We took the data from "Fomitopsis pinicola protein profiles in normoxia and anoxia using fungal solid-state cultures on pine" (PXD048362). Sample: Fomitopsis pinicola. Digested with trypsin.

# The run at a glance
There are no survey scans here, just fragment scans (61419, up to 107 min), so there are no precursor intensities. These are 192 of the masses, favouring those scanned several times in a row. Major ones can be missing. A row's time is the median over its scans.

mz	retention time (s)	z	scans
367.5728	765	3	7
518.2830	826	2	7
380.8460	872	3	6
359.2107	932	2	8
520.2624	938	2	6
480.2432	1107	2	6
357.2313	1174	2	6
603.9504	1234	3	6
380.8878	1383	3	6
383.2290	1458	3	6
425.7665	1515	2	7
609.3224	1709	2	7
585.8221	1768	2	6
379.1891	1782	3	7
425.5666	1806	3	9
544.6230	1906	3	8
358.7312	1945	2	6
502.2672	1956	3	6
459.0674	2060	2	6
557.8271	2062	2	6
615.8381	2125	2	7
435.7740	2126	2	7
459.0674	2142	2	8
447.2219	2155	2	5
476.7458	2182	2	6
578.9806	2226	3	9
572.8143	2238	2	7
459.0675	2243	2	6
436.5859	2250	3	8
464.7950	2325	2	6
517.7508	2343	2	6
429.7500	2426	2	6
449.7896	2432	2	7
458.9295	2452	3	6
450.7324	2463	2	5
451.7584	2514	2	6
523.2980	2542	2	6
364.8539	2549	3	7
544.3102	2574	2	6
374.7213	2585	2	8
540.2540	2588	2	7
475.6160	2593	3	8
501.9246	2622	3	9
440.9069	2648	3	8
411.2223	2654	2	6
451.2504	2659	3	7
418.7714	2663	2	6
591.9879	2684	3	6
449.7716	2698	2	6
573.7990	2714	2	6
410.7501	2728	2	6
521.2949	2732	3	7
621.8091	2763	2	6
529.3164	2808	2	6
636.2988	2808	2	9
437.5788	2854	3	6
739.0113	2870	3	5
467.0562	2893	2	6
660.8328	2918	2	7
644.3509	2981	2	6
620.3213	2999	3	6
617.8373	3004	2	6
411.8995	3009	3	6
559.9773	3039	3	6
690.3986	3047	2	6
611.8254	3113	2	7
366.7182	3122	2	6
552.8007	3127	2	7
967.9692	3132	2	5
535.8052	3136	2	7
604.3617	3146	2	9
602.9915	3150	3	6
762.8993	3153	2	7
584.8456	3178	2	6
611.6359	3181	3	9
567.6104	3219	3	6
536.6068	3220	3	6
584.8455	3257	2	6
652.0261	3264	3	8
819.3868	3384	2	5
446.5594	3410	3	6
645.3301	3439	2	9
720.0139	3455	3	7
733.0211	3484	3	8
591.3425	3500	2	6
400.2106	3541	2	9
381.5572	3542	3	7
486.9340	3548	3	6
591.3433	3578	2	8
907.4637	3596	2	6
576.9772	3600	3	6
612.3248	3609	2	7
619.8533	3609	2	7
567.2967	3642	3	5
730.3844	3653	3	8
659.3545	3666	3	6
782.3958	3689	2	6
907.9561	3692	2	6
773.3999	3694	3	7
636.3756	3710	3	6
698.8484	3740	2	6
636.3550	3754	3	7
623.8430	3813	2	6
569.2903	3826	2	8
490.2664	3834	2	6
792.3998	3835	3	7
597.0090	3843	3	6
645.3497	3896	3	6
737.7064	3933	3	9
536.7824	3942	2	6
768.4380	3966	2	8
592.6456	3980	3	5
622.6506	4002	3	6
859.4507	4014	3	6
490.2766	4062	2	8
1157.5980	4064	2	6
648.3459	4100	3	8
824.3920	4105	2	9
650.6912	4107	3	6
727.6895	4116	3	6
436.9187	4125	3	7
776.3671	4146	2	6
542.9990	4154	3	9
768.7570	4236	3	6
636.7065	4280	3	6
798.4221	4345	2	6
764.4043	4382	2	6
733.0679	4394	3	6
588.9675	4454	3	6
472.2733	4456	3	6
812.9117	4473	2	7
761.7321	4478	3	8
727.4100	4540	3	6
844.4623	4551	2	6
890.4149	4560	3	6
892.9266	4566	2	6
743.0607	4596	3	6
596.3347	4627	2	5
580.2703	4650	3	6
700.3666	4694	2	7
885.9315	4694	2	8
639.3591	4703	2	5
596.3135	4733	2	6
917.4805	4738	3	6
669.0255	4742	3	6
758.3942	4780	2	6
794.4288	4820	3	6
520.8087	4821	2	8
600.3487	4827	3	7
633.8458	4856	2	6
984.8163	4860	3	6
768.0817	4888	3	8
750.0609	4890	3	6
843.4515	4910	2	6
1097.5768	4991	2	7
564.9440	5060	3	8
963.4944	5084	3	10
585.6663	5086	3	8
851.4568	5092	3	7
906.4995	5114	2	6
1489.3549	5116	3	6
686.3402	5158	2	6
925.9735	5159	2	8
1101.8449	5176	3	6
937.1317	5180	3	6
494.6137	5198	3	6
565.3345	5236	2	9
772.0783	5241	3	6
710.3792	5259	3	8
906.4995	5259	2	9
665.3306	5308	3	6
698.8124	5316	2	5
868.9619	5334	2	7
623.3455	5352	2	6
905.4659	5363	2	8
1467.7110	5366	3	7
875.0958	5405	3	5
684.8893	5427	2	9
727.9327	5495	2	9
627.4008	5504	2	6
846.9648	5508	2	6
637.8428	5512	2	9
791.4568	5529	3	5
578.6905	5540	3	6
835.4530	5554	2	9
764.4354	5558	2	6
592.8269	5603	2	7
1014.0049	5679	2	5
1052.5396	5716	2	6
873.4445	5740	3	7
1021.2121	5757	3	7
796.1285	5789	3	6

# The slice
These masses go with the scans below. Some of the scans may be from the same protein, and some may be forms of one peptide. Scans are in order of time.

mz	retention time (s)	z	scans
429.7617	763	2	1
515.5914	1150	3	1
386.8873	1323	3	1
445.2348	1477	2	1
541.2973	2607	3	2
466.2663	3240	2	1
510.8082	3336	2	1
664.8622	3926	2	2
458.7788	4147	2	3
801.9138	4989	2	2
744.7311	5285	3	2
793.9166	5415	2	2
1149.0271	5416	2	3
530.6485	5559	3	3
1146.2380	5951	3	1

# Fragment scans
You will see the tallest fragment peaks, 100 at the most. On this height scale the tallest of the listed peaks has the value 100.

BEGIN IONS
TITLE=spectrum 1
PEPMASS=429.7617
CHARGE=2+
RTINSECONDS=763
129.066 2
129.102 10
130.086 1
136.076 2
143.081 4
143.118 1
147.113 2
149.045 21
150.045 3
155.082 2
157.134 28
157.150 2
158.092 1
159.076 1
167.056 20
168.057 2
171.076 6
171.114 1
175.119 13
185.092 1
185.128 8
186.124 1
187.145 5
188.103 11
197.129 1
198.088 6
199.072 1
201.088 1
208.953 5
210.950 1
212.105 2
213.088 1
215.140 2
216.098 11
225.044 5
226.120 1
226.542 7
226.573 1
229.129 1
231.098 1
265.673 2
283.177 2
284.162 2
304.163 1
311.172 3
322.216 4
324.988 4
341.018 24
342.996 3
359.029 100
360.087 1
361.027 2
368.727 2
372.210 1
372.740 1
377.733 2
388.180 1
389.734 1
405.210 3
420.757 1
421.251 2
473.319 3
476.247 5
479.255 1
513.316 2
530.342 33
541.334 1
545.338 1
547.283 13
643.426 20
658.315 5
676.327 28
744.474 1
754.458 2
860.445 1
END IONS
Proposed peptide: NTIGGLKR [very strong, 99%]
Marked peaks: y5 = 530.342 | y6 = 643.426 | y1 = 175.119 | b2 = 216.098 | a2 = 188.103 | b2-H2O = 198.088 | y6++ = 322.216 | y4 = 473.319 | b3-H2O = 311.172 | y5++ = 265.673 | p-NH3++ = 421.251 | y5-NH3 = 513.316 | y1-NH3 = 158.092 | y7 = 744.474 | b2-NH3 = 199.072 | y7++ = 372.740 | p-H2O++ = 420.757
Probable co-eluting peptide: AIEAATER, charge 2, m/z 430.73; its peaks: b2 = 185.128 | y2 = 304.163 | y3 = 405.210 | y4 = 476.247 | y5 = 547.283 | y6 = 676.327

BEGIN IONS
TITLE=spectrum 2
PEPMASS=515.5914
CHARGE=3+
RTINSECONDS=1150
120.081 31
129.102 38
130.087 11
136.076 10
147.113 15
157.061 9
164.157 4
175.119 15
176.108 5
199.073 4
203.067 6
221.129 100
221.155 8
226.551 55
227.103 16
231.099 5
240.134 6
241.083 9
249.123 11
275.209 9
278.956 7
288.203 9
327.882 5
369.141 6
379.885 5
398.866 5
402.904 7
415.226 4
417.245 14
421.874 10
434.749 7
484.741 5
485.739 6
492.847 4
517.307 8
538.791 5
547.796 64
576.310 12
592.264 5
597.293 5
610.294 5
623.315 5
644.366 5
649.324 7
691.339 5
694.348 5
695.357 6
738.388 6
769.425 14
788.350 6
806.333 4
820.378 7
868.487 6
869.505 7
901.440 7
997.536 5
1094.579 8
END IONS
Proposed peptide: TFSDPEVHEVEKK [very strong, 99%]
Marked peaks: a2 = 221.129 | y9++ = 547.796 | y1-H2O = 129.102 | Imm-F = 120.081 | int PE = 227.103 | y1 = 147.113 | y6 = 769.425 | y1-NH3 = 130.087 | b2 = 249.123 | y2 = 275.209 | y9 = 1094.579 | y7++ = 434.749 | y7 = 868.487 | int SD = 203.067 | y8 = 997.536 | y9-H2O++ = 538.791 | int PEVHEV = 691.339

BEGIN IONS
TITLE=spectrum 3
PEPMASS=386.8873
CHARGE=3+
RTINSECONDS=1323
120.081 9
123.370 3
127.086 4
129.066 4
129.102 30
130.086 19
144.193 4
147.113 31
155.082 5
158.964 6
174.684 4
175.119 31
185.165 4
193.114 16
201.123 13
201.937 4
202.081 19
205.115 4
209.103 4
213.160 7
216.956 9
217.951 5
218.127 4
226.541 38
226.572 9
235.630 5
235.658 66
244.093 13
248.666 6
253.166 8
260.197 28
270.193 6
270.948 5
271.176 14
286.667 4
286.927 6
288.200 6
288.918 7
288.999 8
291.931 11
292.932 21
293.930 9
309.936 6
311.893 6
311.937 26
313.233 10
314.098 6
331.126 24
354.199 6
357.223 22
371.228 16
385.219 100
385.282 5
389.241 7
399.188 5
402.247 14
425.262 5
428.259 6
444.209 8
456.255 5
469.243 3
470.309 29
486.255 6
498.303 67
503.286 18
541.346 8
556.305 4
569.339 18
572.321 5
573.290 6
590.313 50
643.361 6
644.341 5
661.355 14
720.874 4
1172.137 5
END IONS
Proposed peptide: LRDIASNELK [very strong, 99%]
Marked peaks: b3 = 385.219 | b4 = 498.303 | y5 = 590.313 | y1 = 147.113 | y1-H2O = 129.102 | a4 = 470.309 | y2 = 260.197 | int SNE = 331.126 | a3 = 357.223 | int SN = 202.081 | y1-NH3 = 130.086 | y4 = 503.286 | b5 = 569.339 | y3-H2O = 371.228 | b3++ = 193.114 | y6 = 661.355 | int NE = 244.093 | int SNEL = 444.209 | b2-NH3 = 253.166 | a5 = 541.346 | y3 = 389.241 | b2 = 270.193 | y4-NH3 = 486.255 | y5-NH3 = 573.290 | int RDIA = 456.255 | b2-NH3++ = 127.086

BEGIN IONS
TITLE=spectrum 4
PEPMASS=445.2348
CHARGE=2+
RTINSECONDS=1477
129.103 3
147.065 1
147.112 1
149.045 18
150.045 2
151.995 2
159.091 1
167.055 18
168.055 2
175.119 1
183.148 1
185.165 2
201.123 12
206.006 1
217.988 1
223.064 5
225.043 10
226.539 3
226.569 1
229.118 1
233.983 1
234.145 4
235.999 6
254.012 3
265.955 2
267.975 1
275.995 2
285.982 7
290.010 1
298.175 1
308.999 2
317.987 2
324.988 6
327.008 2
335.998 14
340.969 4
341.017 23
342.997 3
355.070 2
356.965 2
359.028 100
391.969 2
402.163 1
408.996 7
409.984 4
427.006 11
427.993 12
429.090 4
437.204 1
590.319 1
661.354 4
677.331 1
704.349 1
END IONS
Against scan 3, the neutral mass is about 269.19 Da lighter. The peaks in common include that scan's y1, y5 and y6. Moved by the same mass: scan 3's b4 to 229.118 (b2 here).
Proposed peptide: DIASNELK [strong, 90%]
Marked peaks: a2 = 201.123 | y6 = 661.354 | y1-H2O = 129.103 | b2 = 229.118 | y1 = 147.112 | y5 = 590.319

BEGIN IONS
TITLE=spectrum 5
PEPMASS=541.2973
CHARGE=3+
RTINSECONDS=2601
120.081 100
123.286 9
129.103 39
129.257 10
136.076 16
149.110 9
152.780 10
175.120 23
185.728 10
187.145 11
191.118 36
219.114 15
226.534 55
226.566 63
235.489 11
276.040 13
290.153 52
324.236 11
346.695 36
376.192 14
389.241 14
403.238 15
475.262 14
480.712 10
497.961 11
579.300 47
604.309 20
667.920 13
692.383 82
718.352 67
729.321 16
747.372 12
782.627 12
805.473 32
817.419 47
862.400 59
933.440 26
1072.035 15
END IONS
Proposed peptide: HRGIDIIVNEVSNR [very strong, 99%]
Marked peaks: b6 = 692.383 | y6 = 718.352 | b5++ = 290.153 | b5 = 579.300 | y7 = 817.419 | b6++ = 346.695 | b7 = 805.473 | y1 = 175.120 | y5 = 604.309 | b7++ = 403.238 | y4 = 475.262 | y3 = 376.192

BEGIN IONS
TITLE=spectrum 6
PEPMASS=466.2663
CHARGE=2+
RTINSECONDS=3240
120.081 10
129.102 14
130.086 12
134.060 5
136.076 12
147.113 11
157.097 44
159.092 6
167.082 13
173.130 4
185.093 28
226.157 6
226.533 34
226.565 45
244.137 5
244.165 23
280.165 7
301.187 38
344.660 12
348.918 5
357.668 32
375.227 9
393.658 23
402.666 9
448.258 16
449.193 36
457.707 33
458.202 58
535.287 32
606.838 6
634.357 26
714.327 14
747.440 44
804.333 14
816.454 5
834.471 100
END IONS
Proposed peptide: PSLVSFGPK [very strong, 99%]
Marked peaks: y8 = 834.471 | a2 = 157.097 | y7 = 747.440 | y3 = 301.187 | y5 = 535.287 | b2 = 185.093 | y6 = 634.357 | y2 = 244.165 | y4 = 448.258 | y1-H2O = 129.102 | b2-H2O = 167.082 | y1-NH3 = 130.086 | y1 = 147.113 | Imm-F = 120.081 | b3-H2O = 280.165 | y2-H2O = 226.157 | y8-H2O = 816.454

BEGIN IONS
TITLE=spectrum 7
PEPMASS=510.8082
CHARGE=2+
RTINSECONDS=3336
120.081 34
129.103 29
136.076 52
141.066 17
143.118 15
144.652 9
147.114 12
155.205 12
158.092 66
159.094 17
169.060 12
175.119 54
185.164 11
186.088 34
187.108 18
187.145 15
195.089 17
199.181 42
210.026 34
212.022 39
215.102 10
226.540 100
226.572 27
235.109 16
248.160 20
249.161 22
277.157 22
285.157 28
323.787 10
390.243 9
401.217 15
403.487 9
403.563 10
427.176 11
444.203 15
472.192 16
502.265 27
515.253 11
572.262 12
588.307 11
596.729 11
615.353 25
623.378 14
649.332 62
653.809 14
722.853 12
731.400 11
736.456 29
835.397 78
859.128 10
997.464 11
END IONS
Proposed peptide: no peptide assigned

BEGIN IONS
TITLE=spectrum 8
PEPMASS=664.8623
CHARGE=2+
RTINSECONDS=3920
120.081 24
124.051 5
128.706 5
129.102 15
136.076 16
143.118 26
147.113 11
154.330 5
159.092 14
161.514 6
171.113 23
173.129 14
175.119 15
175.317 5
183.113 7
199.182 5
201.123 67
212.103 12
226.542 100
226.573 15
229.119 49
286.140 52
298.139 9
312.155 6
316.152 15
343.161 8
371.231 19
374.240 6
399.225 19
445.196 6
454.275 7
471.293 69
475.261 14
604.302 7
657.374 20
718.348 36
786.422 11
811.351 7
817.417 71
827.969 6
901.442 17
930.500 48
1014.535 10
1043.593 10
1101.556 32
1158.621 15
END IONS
Compared with scan 5, the neutral mass is about 293.16 Da lighter. The peaks in common include scan 5's y1, y4, y5, y6 and y7. Moved by the same mass: that scan's b5 to 286.140 (b3 here), b6 to 399.225 (b4 here).
Proposed peptide: GIDIIVNEVSNR [very strong, 99%]
Marked peaks: y7 = 817.417 | b3 = 286.140 | y8 = 930.500 | y6 = 718.348 | a2 = 143.118 | b2 = 171.113 | b4 = 399.225 | a4 = 371.231 | y10 = 1158.621 | y1 = 175.119 | y4 = 475.261 | y9 = 1043.593 | int VNE = 343.161 | y5 = 604.302
Probable co-eluting peptide: VESLDEWPNLK, charge 2, m/z 665.34; its peaks: y1 = 147.113 | b2 = 229.119 | b3 = 316.152 | y3 = 374.240 | y4 = 471.293 | y5 = 657.374 | y7 = 901.442 | y9 = 1101.556

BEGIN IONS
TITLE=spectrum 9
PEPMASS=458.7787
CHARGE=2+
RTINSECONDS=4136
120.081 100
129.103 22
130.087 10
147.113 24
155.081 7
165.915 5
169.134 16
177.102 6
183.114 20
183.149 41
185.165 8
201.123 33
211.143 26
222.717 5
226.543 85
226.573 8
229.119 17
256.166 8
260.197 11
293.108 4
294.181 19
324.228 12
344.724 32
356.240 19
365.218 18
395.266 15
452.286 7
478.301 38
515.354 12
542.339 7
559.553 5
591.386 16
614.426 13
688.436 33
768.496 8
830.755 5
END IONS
Proposed peptide: LDPILAFK [very strong, 99%]
Marked peaks: Imm-F = 120.081 | int PI-CO = 183.149 | y4 = 478.301 | y6 = 688.436 | a2 = 201.123 | y6++ = 344.724 | int PI = 211.143 | y1 = 147.113 | y1-H2O = 129.103 | y2 = 294.181 | y3 = 365.218 | b2 = 229.119 | y5 = 591.386 | int PILA = 395.266 | int PIL = 324.228 | y1-NH3 = 130.087

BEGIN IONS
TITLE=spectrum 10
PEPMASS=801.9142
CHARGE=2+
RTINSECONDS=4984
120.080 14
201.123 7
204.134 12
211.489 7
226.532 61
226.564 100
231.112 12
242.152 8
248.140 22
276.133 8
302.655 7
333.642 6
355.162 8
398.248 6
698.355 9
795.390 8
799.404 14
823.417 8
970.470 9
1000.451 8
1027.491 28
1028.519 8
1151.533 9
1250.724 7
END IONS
Proposed peptide: QFSVTQLTAM[Oxidation]YLGK [strong, 90%]
Marked peaks: a2 = 248.140 | y7 = 799.404 | Imm-F = 120.080 | y2 = 204.134 | y6 = 698.355 | b2 = 276.133

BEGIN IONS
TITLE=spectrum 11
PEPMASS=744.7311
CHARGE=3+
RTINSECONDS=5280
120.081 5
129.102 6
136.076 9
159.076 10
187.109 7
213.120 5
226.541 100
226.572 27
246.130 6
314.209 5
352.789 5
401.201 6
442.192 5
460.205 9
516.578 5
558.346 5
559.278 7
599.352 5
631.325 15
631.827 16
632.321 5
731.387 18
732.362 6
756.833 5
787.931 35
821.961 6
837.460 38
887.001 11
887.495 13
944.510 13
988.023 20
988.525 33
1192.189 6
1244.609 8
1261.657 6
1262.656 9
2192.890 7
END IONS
Proposed peptide: TGVSDVVITVPGWFTDVQRR [strong, 90%]
Marked peaks: y14++ = 837.460 | y13++ = 787.931 | y17++ iso1 = 988.525 | y17++ = 988.023 | y12++ = 731.387 | y10++ iso1 = 631.827 | y10++ = 631.325 | y16++ = 944.510 | y15++ = 887.001 | b2 = 159.076 | y10 iso1 = 1262.656 | b5 = 460.205 | y10-NH3 = 1244.609 | b6 = 559.278 | int VS = 187.109 | y10 = 1261.657 | y4 = 558.346 | b5-H2O = 442.192 | int VIT = 314.209 | Imm-F = 120.081

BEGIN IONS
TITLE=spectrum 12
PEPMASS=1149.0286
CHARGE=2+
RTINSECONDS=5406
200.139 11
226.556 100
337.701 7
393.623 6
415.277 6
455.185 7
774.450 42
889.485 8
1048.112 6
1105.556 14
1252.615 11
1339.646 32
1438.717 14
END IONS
Proposed peptide: QVDEEEEVSFSEDPIEFIR [strong, 90%]
Marked peaks: y6 = 774.450 | y11 = 1339.646 | y9 = 1105.556 | y12 = 1438.717 | y10 = 1252.615 | a2 = 200.139 | y7 = 889.485

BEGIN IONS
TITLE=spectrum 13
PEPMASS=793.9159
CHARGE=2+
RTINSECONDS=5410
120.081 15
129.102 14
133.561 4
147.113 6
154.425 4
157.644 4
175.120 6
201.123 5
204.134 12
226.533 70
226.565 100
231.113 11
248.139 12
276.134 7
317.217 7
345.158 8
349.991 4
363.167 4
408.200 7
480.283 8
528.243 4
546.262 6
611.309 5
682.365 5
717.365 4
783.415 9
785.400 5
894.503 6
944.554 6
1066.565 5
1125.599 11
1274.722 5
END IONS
Relative to scan 10, this peptide measures about 16.00 Da lighter. Shared peaks include that scan's b2 and y2. Shifted by that mass: that scan's y6 to 682.365, y7 to 783.415.
Proposed peptide: QFSVTQLTAMYLGK [very strong, 99%]
Marked peaks: Imm-F = 120.081 | y1-H2O = 129.102 | a2 = 248.139 | y2 = 204.134 | y10 = 1125.599 | y7 = 783.415 | y4 = 480.283 | b3-H2O = 345.158 | y3 = 317.217 | b2 = 276.134 | y1 = 147.113 | b5-NH3 = 546.262 | y6 = 682.365 | p-NH3++ = 785.400 | b3 = 363.167

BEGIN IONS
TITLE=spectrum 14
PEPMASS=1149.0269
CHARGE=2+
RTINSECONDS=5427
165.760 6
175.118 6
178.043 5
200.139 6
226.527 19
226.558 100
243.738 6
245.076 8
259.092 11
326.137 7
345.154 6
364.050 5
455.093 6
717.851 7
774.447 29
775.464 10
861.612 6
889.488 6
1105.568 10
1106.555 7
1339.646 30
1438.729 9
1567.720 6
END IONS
The same precursor as scan 12 and at about the same time. The peaks in common include that scan's y6, y7, y9, y11 and y12.
Proposed peptide: QVDEEEEVSFSEDPIEFIR [strong, 90%]
Marked peaks: y11 = 1339.646 | y6 = 774.447 | y9 = 1105.568 | y12 = 1438.729 | b3-NH3 = 326.137 | y7 = 889.488 | a2 = 200.139 | y1 = 175.118

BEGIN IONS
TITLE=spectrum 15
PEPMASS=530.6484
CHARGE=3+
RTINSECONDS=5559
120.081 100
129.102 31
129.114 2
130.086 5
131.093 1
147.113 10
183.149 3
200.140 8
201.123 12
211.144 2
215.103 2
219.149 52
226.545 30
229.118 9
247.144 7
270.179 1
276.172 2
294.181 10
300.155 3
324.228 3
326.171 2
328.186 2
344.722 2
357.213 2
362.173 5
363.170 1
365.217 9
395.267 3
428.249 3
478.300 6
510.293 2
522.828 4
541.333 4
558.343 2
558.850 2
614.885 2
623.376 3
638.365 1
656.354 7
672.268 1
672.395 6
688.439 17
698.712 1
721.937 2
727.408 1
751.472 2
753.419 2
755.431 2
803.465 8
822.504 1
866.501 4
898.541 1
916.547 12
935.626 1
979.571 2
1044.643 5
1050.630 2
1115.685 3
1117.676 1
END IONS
Relative to scan 9, the neutral mass is about 673.38 Da heavier. The peaks in common include scan 9's y1, y2, y3, y4, y6 and y6++.
Proposed peptide: FVDLAKLDPILAFK [very strong, 99%]
Marked peaks: Imm-F = 120.081 | a2 = 219.149 | y1-H2O = 129.102 | y6 = 688.439 | y8 = 916.547 | int DL-CO = 201.123 | y2 = 294.181 | y1 = 147.113 | y3 = 365.217 | int DL = 229.118 | int AK = 200.140 | y7 = 803.465 | b2 = 247.144 | y12++ = 672.395 | y4 = 478.300 | y1-NH3 = 130.086 | y9 = 1044.643 | b3 = 362.173 | y9++ = 522.828 | int PI-CO = 183.149 | int PILA = 395.267 | int DLAK = 428.249 | int PIL = 324.228 | y10 = 1115.685 | int DLA = 300.155 | int VDL = 328.186 | y11++ = 614.885 | int LDP = 326.171 | int PI = 211.144 | y13++ = 721.937 | y10++ = 558.343 | y2-H2O = 276.172 | int KLD = 357.213 | y6++ = 344.722 | int VD = 215.103 | y8-H2O = 898.541

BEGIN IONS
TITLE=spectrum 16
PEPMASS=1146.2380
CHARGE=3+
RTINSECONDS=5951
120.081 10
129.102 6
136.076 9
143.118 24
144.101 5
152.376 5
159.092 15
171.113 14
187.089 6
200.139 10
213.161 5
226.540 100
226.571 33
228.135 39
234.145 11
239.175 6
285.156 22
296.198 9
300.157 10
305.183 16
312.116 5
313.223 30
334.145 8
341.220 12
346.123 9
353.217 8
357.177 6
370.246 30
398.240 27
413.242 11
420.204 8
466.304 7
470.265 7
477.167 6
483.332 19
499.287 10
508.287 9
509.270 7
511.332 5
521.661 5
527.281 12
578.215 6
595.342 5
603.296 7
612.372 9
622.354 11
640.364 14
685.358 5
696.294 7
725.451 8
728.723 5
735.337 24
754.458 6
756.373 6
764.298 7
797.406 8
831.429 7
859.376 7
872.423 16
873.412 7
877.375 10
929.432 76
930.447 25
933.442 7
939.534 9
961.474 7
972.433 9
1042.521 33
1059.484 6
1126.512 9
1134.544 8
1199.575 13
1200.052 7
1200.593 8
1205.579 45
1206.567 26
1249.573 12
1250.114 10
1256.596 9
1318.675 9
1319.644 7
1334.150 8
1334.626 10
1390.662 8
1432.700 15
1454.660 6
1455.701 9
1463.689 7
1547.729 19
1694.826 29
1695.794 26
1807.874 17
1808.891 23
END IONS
Proposed peptide: IGGIGIELWTMTEDILFDNIYIGHSVEDASK [very strong, 99%]
Marked peaks: y9 = 929.432 | y11 = 1205.579 | b3 = 228.135 | y10 = 1042.521 | a4 = 313.223 | a5 = 370.246 | y15 = 1694.826 | b5 = 398.240 | y7 = 735.337 | a2 = 143.118 | y16 iso1 = 1808.891 | int GGIG = 285.156 | y14 = 1547.729 | a6 = 483.332 | y16 = 1807.874 | y3 = 305.183 | y8 = 872.423 | Imm-W = 159.092 | y13 = 1432.700 | b2 = 171.113 | b7 = 640.364 | y22++ = 1249.573 | b4 = 341.220 | y2 = 234.145 | int IGIE = 413.242 | b7-H2O = 622.354 | a3 = 200.139 | Imm-F = 120.081 | int GIE = 300.157 | a7 = 612.372 | b9 = 939.534 | y12 = 1318.675 | int TED = 346.123 | Imm-Y = 136.076 | y4 = 420.204 | y24-NH3++ = 1390.662 | int TMT = 334.145 | y11++ = 603.296 | y25++ = 1463.689 | y1-H2O = 129.102 | y25-H2O++ = 1454.660 | int MTED = 477.167 | b6 = 511.332

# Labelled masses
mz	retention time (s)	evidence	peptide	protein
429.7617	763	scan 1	NTIGGLKR	Heat shock protein 70 (S8DVH0)
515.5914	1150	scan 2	TFSDPEVHEVEKK	Heat shock protein 70 (S8DVH0)
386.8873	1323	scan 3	LRDIASNELK	Heat shock protein 70 (S8DVH0)
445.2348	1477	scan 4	DIASNELK	Heat shock protein 70 (S8DVH0)
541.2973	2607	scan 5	HRGIDIIVNEVSNR	Heat shock protein 70 (S8DVH0)
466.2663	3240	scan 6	PSLVSFGPK	Heat shock protein 70 (S8DVH0)
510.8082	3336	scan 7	unknown	-
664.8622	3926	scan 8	GIDIIVNEVSNR	Heat shock protein 70 (S8DVH0)
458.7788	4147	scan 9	LDPILAFK	Calnexin (S8FQB4)
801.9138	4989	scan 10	QFSVTQLTAM[Oxidation]YLGK	Heat shock protein 70 (S8DVH0)
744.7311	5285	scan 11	TGVSDVVITVPGWFTDVQRR	Heat shock protein 70 (S8DVH0)
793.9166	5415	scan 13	QFSVTQLTAMYLGK	Heat shock protein 70 (S8DVH0)
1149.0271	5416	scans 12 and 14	QVDEEEEVSFSEDPIEFIR	Calnexin (S8FQB4)
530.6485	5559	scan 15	FVDLAKLDPILAFK	Calnexin (S8FQB4)
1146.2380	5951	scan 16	IGGIGIELWTMTEDILFDNIYIGHSVEDASK	Calnexin (S8FQB4)

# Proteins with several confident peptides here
- Scans 1, 2, 3, 4, 5, 6, 8, 10, 11 and 13: 9 peptides of Heat shock protein 70 (FOMPIDRAFT_1025113, S8DVH0, Fomitopsis schrenkii). These scans cover residues 20-33, 36-44, 62-69, 74-86 and 111-154 of its 782 residues.
- Scans 9, 12, 14, 15 and 16: 4 peptides of Calnexin (FOMPIDRAFT_1040529, S8FQB4, Fomitopsis schrenkii). These scans cover residues 1362-1392, 1417-1435 and 1441-1454 of its 1528 residues.